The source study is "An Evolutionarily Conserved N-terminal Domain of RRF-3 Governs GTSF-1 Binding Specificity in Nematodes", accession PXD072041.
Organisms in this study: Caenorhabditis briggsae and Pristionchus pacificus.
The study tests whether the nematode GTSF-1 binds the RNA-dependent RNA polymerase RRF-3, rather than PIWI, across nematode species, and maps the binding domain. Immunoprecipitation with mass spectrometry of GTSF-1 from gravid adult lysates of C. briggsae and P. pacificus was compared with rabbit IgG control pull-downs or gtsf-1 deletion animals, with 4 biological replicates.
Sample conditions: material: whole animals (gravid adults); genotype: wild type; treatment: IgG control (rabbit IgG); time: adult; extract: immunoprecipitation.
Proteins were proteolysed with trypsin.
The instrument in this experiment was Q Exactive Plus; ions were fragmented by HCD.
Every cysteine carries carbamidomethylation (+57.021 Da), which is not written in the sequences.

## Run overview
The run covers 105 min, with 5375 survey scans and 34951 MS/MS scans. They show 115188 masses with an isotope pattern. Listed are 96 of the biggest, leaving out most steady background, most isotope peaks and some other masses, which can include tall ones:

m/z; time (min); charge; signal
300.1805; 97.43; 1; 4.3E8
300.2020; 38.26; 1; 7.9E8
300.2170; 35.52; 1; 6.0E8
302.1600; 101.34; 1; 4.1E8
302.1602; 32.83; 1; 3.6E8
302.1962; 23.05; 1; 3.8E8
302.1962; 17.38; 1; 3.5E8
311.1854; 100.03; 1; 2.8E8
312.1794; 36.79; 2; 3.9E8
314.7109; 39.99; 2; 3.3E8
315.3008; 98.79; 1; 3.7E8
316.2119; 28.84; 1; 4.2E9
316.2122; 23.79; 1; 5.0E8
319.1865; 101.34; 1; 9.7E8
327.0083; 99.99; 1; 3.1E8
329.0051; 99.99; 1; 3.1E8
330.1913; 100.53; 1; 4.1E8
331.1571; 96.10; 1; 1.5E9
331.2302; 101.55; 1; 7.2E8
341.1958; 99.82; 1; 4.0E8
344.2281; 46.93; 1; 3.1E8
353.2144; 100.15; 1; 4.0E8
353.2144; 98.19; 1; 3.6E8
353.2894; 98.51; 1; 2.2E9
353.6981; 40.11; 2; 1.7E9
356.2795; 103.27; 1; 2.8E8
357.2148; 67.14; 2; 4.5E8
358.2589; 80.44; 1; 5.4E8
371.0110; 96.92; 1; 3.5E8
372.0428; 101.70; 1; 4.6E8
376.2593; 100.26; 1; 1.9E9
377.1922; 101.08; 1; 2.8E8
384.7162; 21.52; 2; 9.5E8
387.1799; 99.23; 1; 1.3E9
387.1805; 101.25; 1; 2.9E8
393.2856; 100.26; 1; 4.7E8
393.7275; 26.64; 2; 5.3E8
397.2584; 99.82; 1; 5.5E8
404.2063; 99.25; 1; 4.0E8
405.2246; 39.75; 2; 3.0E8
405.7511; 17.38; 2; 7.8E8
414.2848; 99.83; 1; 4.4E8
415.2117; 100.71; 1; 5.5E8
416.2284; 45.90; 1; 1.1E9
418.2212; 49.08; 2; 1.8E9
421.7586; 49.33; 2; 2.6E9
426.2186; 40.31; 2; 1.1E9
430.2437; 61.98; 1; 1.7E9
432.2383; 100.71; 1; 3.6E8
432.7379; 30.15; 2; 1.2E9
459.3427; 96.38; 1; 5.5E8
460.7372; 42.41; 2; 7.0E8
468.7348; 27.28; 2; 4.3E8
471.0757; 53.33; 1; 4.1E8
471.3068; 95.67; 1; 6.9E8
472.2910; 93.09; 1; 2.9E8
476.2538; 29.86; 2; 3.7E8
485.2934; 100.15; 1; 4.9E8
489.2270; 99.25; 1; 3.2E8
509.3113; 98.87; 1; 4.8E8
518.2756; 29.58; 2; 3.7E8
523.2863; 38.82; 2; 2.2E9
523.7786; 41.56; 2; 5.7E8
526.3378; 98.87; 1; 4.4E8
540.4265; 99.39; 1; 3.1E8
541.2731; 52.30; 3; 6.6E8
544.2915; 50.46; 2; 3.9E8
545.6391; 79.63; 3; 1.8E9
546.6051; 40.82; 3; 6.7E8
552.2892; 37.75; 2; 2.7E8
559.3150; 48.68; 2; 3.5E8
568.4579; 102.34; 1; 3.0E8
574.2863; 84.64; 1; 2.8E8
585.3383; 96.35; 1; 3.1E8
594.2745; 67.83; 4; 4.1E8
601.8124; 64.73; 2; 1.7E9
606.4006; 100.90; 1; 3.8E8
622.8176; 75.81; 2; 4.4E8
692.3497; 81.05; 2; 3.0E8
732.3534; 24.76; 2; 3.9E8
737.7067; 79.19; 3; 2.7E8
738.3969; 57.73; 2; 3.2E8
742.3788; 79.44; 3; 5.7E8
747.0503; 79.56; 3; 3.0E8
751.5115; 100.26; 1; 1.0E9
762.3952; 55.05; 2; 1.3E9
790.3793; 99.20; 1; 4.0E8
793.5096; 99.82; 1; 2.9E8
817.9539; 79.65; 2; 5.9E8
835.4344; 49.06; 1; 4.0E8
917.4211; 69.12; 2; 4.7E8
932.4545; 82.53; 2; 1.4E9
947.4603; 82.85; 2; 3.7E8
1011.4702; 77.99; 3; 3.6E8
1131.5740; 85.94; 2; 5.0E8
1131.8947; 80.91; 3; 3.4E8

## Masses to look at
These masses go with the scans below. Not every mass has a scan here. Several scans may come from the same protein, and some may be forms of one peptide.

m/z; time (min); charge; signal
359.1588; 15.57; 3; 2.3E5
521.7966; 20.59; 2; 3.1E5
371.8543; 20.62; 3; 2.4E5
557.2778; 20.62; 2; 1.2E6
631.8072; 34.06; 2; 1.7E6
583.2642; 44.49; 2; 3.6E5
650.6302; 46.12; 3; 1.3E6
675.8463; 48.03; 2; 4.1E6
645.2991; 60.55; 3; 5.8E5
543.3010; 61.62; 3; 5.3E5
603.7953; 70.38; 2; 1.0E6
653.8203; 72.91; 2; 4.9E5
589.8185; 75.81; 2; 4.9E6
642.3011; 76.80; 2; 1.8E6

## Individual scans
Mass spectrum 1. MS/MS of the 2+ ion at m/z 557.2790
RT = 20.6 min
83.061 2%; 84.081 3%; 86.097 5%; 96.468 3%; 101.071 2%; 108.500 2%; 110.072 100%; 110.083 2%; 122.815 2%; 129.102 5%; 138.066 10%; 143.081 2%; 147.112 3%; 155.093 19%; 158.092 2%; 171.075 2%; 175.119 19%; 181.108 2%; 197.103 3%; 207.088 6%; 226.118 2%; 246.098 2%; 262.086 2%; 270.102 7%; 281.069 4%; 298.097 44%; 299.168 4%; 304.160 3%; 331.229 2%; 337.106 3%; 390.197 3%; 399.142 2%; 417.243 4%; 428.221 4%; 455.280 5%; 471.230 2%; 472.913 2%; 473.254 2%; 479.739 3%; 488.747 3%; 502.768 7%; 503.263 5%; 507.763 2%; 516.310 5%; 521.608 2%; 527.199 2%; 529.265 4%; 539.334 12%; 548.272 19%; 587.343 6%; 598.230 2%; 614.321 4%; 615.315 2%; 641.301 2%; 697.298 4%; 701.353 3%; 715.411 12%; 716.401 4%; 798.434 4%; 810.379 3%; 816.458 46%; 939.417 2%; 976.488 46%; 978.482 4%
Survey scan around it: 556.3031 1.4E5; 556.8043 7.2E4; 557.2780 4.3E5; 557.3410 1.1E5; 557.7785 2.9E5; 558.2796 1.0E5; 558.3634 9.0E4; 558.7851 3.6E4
Best candidate: HCTQAVIER
Chance of being right: 99%
Annotated peaks: y_1 = 175.12; y_2 = 304.16; y_3 = 417.24; y_4 = 516.31; y_5 = 587.34; y_6 = 715.41; y_7 = 816.46; y_8 = 976.49; y_8^2+ = 488.75; b_2 = 298.10; b_3 = 399.14; b_4 = 527.20; b_5 = 598.23; b_6 = 697.30; b_7 = 810.38; b_8 = 939.42; y_1-17 = 158.09; y_7-18 = 798.43; y_8-18^2+ = 479.74; a_2 = 270.10; prec-18^2+ = 548.27; int CT = 262.09; int QAV = 299.17; L/I immonium = 86.10; Q immonium = 101.07; H immonium = 110.07

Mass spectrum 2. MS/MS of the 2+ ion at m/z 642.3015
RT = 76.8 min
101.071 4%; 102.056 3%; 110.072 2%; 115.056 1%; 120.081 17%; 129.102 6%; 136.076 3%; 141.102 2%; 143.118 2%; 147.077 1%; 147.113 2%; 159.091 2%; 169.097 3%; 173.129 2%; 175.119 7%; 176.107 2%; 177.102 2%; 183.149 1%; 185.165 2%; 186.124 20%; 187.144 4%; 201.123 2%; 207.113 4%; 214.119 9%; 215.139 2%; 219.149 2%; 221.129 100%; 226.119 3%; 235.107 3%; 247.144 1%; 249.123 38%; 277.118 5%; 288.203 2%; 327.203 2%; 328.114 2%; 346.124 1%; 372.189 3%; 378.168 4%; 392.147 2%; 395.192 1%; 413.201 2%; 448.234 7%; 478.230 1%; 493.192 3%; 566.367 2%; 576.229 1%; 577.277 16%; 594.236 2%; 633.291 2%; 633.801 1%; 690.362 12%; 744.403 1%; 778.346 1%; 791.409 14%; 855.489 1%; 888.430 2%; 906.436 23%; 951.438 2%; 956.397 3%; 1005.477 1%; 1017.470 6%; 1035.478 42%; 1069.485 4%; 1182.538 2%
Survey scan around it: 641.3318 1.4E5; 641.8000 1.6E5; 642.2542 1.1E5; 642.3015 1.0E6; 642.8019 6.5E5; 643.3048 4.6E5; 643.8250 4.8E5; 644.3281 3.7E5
Best candidate: TFEDTIECLR
Chance of being right: 99%
Annotated peaks: y_1 = 175.12; y_2 = 288.20; y_3 = 448.23; y_4 = 577.28; y_5 = 690.36; y_6 = 791.41; y_7 = 906.44; y_8 = 1035.48; y_9 = 1182.54; b_2 = 249.12; b_3 = 378.17; b_4 = 493.19; b_5 = 594.24; y_7-18 = 888.43; y_8-18 = 1017.47; b_5-18 = 576.23; a_2 = 221.13; prec-18^2+ = 633.29; int TI-28 = 187.14; int TI = 215.14; int FE = 277.12; int EDT-18 = 328.11; int EDT = 346.12; int FED = 392.15; E immonium = 102.06; F immonium = 120.08

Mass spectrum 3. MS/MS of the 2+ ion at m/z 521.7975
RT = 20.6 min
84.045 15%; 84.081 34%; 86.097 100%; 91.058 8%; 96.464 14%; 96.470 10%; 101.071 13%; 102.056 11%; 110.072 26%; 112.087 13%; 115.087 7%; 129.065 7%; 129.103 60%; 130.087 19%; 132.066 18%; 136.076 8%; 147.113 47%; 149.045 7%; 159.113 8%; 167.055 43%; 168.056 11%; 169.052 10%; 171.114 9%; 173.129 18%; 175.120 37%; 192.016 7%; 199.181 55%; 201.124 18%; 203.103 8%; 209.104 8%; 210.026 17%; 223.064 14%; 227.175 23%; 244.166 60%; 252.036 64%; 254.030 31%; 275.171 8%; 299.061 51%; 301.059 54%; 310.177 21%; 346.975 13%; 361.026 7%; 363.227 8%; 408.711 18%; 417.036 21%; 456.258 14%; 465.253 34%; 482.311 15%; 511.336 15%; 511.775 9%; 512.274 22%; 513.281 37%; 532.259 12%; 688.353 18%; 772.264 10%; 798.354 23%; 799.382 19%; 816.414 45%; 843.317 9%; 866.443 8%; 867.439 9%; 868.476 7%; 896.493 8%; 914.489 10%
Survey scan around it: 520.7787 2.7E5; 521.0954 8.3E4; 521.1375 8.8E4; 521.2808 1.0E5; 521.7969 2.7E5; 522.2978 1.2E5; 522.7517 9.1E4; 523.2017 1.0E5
Best candidate: LLQRPCQK
Chance of being right: 99%
Annotated peaks: y_1 = 147.11; y_2 = 275.17; y_4 = 532.26; y_5 = 688.35; y_6 = 816.41; y_6^2+ = 408.71; y_7^2+ = 465.25; b_2 = 227.18; b_4 = 511.34; y_1-18 = 129.10; y_1-17 = 130.09; y_6-17 = 799.38; a_2 = 199.18; prec-17^2+ = 513.28; Q-17 immonium = 84.05; K-17 immonium = 84.08; L/I immonium = 86.10; Q immonium = 101.07; R-17 immonium = 112.09

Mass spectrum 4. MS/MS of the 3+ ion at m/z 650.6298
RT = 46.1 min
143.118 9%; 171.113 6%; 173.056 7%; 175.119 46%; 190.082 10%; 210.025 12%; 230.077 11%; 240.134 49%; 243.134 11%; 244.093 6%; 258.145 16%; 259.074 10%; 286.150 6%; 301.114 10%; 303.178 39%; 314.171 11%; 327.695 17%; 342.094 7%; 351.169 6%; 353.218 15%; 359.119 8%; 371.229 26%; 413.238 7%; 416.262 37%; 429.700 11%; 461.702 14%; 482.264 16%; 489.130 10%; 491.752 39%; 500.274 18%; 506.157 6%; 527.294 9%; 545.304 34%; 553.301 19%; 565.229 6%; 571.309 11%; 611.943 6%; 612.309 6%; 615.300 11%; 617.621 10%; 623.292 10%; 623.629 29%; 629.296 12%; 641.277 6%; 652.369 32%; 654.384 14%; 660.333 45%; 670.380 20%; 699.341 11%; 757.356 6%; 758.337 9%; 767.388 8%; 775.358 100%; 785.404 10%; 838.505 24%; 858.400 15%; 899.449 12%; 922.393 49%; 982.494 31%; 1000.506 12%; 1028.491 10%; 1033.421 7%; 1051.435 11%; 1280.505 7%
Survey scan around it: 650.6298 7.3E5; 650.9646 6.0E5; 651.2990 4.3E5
Best candidate: EKIEAVDNEM(+15.99)DDELQR
Chance of being right: 99%
Annotated peaks: y_1 = 175.12; y_2 = 303.18; y_3 = 416.26; y_4 = 545.30; y_5 = 660.33; y_6 = 775.36; y_7 = 922.39; y_7^2+ = 461.70; y_8 = 1051.44; y_10 = 1280.51; b_2 = 258.15; b_3 = 371.23; b_4 = 500.27; b_5 = 571.31; b_6 = 670.38; b_7 = 785.40; b_8 = 899.45; b_9 = 1028.49; y_2-17 = 286.15; y_4-18 = 527.29; y_6-17 = 758.34; y_7-64 = 858.40; y_7-64^2+ = 429.70; y_8-18 = 1033.42; b_2-18 = 240.13; b_3-18 = 353.22; b_4-18 = 482.26; b_5-18 = 553.30; b_6-18 = 652.37; b_7-18 = 767.39; prec-64^3+ = 629.30; int AV-28 = 143.12; int AV = 171.11; int DN = 230.08; int IE = 243.13; int NE = 244.09; int IEA = 314.17; int DNE = 359.12; int IEAV = 413.24; int DNEM(+15.99) = 506.16

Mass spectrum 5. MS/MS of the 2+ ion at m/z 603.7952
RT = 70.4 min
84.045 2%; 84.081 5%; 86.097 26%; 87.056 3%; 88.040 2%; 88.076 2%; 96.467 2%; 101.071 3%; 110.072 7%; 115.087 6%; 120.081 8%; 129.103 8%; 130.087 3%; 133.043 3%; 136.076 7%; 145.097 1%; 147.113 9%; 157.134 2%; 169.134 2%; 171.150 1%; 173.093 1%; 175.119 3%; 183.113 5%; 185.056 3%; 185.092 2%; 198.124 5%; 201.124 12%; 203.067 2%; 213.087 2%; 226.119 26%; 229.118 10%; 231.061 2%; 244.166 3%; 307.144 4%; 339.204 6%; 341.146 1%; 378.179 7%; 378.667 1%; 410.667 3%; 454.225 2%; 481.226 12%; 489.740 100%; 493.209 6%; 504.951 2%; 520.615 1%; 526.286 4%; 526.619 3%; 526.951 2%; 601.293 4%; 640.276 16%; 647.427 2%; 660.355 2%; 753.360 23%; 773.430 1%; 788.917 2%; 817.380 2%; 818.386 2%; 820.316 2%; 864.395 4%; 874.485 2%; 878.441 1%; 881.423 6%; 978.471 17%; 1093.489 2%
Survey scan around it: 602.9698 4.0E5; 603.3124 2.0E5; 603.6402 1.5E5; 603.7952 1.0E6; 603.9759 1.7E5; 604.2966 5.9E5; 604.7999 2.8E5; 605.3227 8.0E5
Best candidate: LDPQLFDACK
Chance of being right: 99%
Annotated peaks: y_1 = 147.11; y_2 = 307.14; y_3 = 378.18; y_4 = 493.21; y_5 = 640.28; y_6 = 753.36; y_7 = 881.42; y_8 = 978.47; y_8^2+ = 489.74; y_9 = 1093.49; b_2 = 229.12; b_4 = 454.23; y_1-18 = 129.10; y_1-17 = 130.09; y_7-17 = 864.40; y_8-17^2+ = 481.23; a_2 = 201.12; int DP-28 = 185.09; int PQ-28 = 198.12; int DP = 213.09; int PQ = 226.12; int PQL = 339.20; int DPQ = 341.15; int PQLFD = 601.29; Q-17 immonium = 84.05; K-17 immonium = 84.08; L/I immonium = 86.10; D immonium = 88.04; Q immonium = 101.07; F immonium = 120.08; C(cam) immonium = 133.04

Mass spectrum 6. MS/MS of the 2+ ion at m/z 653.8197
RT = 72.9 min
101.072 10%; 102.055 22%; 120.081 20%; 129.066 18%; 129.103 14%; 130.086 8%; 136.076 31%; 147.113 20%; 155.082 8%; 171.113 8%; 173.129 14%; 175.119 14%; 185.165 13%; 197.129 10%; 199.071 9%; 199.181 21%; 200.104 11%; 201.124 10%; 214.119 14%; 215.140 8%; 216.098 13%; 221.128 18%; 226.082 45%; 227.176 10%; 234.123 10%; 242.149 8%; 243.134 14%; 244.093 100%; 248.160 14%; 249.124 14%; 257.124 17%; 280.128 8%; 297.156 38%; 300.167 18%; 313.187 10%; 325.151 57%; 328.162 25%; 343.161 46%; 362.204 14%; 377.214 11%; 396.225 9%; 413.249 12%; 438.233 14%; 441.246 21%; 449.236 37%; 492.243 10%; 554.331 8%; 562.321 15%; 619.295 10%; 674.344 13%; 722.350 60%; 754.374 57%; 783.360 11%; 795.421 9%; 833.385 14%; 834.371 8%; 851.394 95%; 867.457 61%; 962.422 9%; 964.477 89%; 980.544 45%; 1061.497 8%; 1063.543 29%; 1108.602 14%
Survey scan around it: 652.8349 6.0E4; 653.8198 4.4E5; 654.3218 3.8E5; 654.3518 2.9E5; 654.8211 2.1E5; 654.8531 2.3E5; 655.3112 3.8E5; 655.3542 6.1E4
Best candidate: ENVLECLSNTK
Chance of being right: 99%
Annotated peaks: y_1 = 147.11; y_2 = 248.16; y_3 = 362.20; y_4 = 449.24; y_5 = 562.32; y_6 = 722.35; y_7 = 851.39; y_8 = 964.48; y_9 = 1063.54; b_2 = 244.09; b_3 = 343.16; y_1-18 = 129.10; y_1-17 = 130.09; y_7-18 = 833.39; y_7-17 = 834.37; b_2-18 = 226.08; b_3-18 = 325.15; b_4-18 = 438.23; a_1 = 102.06; a_2 = 216.10; int LS-28 = 173.13; int LS = 201.12; int NV = 214.12; int LE-28 = 215.14; int LE = 243.13

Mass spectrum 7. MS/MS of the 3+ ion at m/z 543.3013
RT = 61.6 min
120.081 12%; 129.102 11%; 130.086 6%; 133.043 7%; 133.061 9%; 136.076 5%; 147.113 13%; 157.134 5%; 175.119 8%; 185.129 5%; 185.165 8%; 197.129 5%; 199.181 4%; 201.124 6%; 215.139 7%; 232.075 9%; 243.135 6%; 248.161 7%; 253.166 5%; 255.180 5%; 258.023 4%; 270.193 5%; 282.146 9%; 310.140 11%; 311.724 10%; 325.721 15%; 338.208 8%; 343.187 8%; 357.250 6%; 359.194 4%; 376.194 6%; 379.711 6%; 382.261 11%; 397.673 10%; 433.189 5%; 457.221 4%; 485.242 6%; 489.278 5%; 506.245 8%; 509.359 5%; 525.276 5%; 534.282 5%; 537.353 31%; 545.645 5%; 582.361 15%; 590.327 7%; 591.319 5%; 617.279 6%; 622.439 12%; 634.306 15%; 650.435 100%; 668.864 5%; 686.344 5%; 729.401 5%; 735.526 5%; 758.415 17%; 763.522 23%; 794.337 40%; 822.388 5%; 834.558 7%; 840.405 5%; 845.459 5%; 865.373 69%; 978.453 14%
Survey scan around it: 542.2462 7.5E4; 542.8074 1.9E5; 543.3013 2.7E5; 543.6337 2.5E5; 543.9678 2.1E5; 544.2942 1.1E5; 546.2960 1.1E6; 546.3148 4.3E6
Best candidate: LRPGLLIACQEETK
Chance of being right: 99%
Annotated peaks: y_1 = 147.11; y_2 = 248.16; y_4 = 506.25; y_5 = 634.31; y_6 = 794.34; y_6^2+ = 397.67; y_7 = 865.37; y_7^2+ = 433.19; y_8 = 978.45; b_2 = 270.19; b_5 = 537.35; b_6 = 650.44; b_6^2+ = 325.72; b_7 = 763.52; b_7^2+ = 382.26; b_8 = 834.56; y_1-18 = 129.10; y_1-17 = 130.09; y_3-18 = 359.19; y_5-17 = 617.28; b_2-17 = 253.17; b_3-18^2+ = 175.12; b_9-17^2+ = 489.28; a_5 = 509.36; a_6 = 622.44; a_7 = 735.53; int IA-28 = 157.13; int IA = 185.13; int AC = 232.08; C(cam) immonium = 133.04

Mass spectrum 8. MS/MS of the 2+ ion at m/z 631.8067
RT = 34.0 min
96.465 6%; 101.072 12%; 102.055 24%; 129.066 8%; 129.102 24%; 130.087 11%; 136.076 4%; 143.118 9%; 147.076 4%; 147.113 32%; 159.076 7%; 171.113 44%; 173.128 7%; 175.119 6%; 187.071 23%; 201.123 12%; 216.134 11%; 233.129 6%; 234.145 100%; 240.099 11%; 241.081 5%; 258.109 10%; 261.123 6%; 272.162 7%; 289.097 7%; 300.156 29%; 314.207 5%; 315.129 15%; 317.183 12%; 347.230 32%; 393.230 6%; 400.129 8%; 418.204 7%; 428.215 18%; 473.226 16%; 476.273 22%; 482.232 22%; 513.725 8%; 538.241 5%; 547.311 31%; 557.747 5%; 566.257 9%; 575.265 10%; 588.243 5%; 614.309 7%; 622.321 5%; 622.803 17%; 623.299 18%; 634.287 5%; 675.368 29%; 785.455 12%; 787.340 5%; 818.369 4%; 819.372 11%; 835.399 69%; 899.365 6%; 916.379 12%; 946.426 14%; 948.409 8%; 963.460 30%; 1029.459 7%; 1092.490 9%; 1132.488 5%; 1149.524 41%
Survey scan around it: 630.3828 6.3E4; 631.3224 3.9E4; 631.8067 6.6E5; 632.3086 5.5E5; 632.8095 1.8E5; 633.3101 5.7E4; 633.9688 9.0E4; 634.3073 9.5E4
Best candidate: LGEQCQAEISK
Chance of being right: 99%
Annotated peaks: y_1 = 147.11; y_2 = 234.15; y_3 = 347.23; y_4 = 476.27; y_5 = 547.31; y_6 = 675.37; y_7 = 835.40; y_7^2+ = 418.20; y_8 = 963.46; y_8^2+ = 482.23; y_9 = 1092.49; y_10 = 1149.52; y_10^2+ = 575.27; b_2 = 171.11; b_3 = 300.16; b_4 = 428.22; b_5 = 588.24; b_7 = 787.34; b_8 = 916.38; b_9 = 1029.46; y_1-18 = 129.10; y_1-17 = 130.09; y_2-18 = 216.13; y_7-17 = 818.37; y_8-17 = 946.43; y_8-18^2+ = 473.23; y_9-17^2+ = 538.24; y_10-17 = 1132.49; y_10-18^2+ = 566.26; b_8-17 = 899.37; a_2 = 143.12; a_3 = 272.16; prec-18^2+ = 622.80; prec-17^2+ = 623.30; int GE-28 = 159.08; int IS-28 = 173.13; int GE = 187.07; int IS = 201.12; int EQ-18 = 240.10; int EQ = 258.11; int QC = 289.10; int GEQ = 315.13; Q immonium = 101.07; E immonium = 102.06

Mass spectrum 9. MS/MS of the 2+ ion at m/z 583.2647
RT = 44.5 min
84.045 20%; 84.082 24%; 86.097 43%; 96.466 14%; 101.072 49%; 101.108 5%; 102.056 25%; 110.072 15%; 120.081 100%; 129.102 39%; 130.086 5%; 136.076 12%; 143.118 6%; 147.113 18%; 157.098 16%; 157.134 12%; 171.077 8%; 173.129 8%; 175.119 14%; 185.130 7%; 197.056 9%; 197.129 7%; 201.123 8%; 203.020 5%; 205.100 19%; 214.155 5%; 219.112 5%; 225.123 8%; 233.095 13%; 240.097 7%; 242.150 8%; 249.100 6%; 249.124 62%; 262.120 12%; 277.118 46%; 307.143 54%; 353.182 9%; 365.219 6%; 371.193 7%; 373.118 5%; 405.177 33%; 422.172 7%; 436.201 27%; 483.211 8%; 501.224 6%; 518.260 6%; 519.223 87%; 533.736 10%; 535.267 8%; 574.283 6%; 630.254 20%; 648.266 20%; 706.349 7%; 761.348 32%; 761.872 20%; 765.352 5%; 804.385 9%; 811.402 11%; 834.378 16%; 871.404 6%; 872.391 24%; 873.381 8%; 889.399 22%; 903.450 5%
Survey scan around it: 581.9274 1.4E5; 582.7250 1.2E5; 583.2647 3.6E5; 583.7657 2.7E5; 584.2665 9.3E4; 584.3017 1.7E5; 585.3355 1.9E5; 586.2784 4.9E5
Best candidate: FEQLEPDCK
Chance of being right: 99%
Annotated peaks: y_1 = 147.11; y_2 = 307.14; y_3 = 422.17; y_4 = 519.22; y_5 = 648.27; y_6 = 761.35; b_2 = 277.12; b_3 = 405.18; b_4 = 518.26; y_1-18 = 129.10; y_1-17 = 130.09; y_5-18 = 630.25; y_7-18 = 871.40; y_7-18^2+ = 436.20; a_2 = 249.12; int QL-28 = 214.16; int QL = 242.15; int EQL-18 = 353.18; int EQL = 371.19; int PDC = 373.12; E-18 immonium = 84.05; K-17 immonium = 84.08; L/I immonium = 86.10; Q immonium = 101.07; K immonium = 101.11; E immonium = 102.06; F immonium = 120.08

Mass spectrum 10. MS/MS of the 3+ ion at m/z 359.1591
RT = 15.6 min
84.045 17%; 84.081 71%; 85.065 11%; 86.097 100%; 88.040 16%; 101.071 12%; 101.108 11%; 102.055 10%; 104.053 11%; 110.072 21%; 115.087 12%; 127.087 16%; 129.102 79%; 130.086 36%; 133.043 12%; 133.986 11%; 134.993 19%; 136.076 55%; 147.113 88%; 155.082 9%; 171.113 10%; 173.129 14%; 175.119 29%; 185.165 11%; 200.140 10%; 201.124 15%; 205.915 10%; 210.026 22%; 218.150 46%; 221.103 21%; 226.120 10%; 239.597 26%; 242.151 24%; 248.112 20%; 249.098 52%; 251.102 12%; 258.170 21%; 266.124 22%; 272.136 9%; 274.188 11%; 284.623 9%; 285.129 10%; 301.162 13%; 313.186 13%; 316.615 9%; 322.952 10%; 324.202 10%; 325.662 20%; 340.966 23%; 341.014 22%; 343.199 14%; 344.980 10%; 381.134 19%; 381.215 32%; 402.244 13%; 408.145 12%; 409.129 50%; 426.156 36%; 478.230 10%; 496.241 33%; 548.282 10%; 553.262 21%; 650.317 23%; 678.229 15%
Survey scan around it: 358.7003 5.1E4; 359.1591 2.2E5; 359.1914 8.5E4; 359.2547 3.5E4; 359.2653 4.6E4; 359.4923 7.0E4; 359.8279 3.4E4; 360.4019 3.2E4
Best candidate: QHCPGDYAK
Chance of being right: 99%
Annotated peaks: y_1 = 147.11; y_2 = 218.15; y_3 = 381.22; y_4 = 496.24; y_5 = 553.26; y_6 = 650.32; y_6^2+ = 325.66; b_2 = 266.12; b_3 = 426.16; y_1-18 = 129.10; y_1-17 = 130.09; y_2-18 = 200.14; y_2-17 = 201.12; y_4-18 = 478.23; b_2-18 = 248.11; b_2-17 = 249.10; b_3-18 = 408.15; b_3-17 = 409.13; b_6-17 = 678.23; a_1 = 101.07; int PG-28 = 127.09; int PG = 155.08; Q-17 immonium = 84.05; K-17 immonium = 84.08; D immonium = 88.04; K immonium = 101.11; H immonium = 110.07; C(cam) immonium = 133.04; Y immonium = 136.08

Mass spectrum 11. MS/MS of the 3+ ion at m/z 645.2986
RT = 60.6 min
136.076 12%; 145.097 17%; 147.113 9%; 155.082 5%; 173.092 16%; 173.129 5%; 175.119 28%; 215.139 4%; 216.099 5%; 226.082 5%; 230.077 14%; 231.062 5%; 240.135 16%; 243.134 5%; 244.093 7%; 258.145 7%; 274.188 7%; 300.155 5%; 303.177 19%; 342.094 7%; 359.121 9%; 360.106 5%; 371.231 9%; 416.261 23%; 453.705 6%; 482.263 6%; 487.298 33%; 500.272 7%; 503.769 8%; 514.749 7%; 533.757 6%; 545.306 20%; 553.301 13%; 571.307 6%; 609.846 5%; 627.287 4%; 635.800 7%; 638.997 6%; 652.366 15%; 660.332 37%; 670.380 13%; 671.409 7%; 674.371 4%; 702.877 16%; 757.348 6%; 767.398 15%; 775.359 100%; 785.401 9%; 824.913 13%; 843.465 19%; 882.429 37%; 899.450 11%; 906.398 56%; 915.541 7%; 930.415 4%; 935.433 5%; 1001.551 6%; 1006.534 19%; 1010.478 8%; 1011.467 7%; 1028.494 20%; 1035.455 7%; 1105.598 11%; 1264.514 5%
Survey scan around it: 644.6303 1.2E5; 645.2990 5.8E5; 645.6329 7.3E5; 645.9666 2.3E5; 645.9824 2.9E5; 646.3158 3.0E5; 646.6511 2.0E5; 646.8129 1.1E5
Relative to scan 4, the neutral mass is about 15.99 Da lighter. The peaks in common include that scan's b_8, b_9, y_1, y_2, y_3, y_4, y_5 and y_6. Shifted by that mass, divided by the ion's charge: that scan's y_7 to 906.40, y_7^2+ to 453.71, y_8 to 1035.46, y_10 to 1264.51.
Best candidate: EKIEAVDNEMDDELQR
Chance of being right: 99%
Annotated peaks: y_1 = 175.12; y_2 = 303.18; y_3 = 416.26; y_4 = 545.31; y_5 = 660.33; y_6 = 775.36; y_7 = 906.40; y_7^2+ = 453.71; y_8 = 1035.46; y_10 = 1264.51; b_2 = 258.15; b_3 = 371.23; b_4 = 500.27; b_5 = 571.31; b_6 = 670.38; b_7 = 785.40; b_8 = 899.45; b_9 = 1028.49; b_9^2+ = 514.75; y_6-18 = 757.35; b_2-18 = 240.14; b_4-18 = 482.26; b_5-18 = 553.30; b_6-18 = 652.37; b_7-18 = 767.40; b_8-17 = 882.43; b_9-18 = 1010.48; b_9-17 = 1011.47; int IE-28 = 215.14; int NE-28 = 216.10; int NE-18 = 226.08; int DN = 230.08; int DD = 231.06; int IE = 243.13; int NE = 244.09; int EAV = 300.16; int DDE-18 = 342.09; int DNE = 359.12; int DDE = 360.11

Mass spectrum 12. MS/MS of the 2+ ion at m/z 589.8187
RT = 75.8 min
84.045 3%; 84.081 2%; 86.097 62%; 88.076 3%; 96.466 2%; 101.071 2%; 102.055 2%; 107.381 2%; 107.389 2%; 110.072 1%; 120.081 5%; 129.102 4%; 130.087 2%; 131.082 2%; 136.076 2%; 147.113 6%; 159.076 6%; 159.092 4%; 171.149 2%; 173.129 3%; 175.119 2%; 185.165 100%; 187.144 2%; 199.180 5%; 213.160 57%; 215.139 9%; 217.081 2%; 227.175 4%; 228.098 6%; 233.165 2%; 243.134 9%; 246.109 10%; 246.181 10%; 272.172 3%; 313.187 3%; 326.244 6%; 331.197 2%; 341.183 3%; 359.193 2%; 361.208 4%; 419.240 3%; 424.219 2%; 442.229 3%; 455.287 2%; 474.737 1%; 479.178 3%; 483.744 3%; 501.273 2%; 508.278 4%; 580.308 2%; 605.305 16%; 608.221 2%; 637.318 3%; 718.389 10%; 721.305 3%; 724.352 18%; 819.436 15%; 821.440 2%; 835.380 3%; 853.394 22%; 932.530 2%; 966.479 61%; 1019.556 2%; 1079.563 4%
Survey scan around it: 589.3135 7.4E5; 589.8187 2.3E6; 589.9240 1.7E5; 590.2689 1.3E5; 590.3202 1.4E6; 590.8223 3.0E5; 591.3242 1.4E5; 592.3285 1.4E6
Best candidate: VILESEFDVK
Chance of being right: 99%
Annotated peaks: y_1 = 147.11; y_2 = 246.18; y_3 = 361.21; y_4 = 508.28; y_5 = 637.32; y_6 = 724.35; y_7 = 853.39; y_8 = 966.48; y_8^2+ = 483.74; y_9 = 1079.56; b_2 = 213.16; b_3 = 326.24; b_4 = 455.29; y_1-18 = 129.10; y_1-17 = 130.09; y_7-18 = 835.38; y_8-18^2+ = 474.74; a_2 = 185.17; int IL-28 = 199.18; int LE-28 = 215.14; int ES = 217.08; int IL = 227.18; int LE = 243.13; int SEFD = 479.18; E-18 immonium = 84.05; K-17 immonium = 84.08; L/I immonium = 86.10; E immonium = 102.06; F immonium = 120.08

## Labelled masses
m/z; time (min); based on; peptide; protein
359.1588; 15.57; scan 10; QHCPGDYAK; Golgi apparatus protein 1 (A0A8R1U4X7)
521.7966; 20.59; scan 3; LLQRPCQK; Golgi apparatus protein 1 (A0A8R1U4X7)
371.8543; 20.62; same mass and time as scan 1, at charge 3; HCTQAVIER; Golgi apparatus protein 1 (A0A8R1U4X7)
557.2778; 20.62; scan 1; HCTQAVIER; Golgi apparatus protein 1 (A0A8R1U4X7)
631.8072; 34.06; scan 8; LGEQCQAEISK; Golgi apparatus protein 1 (A0A8R1U4X7)
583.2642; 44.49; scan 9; FEQLEPDCK; Golgi apparatus protein 1 (A0A8R1U4X7)
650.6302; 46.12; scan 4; EKIEAVDNEM(+15.99)DDELQR; Golgi apparatus protein 1 (A0A8R1U4X7)
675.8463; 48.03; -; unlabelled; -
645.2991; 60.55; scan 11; EKIEAVDNEMDDELQR; Golgi apparatus protein 1 (A0A8R1U4X7)
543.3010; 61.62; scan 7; LRPGLLIACQEETK; Golgi apparatus protein 1 (A0A8R1U4X7)
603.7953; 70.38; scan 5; LDPQLFDACK; Golgi apparatus protein 1 (A0A8R1U4X7)
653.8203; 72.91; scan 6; ENVLECLSNTK; Golgi apparatus protein 1 (A0A8R1U4X7)
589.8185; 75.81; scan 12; VILESEFDVK; Golgi apparatus protein 1 (A0A8R1U4X7)
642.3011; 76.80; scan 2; TFEDTIECLR; Golgi apparatus protein 1 (A0A8R1U4X7)

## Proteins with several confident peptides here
- Scans 1, 2, 3, 4, 5, 6, 7, 8, 9, 10, 11 and 12: 11 peptides of Golgi apparatus protein 1 (WBGene00092438, A0A8R1U4X7, Pristionchus pacificus). These scans cover residues 880-889, 892-900, 907-922, 937-947, 951-958, 973-995, 1028-1058 and 1064-1072 of its 1233 residues.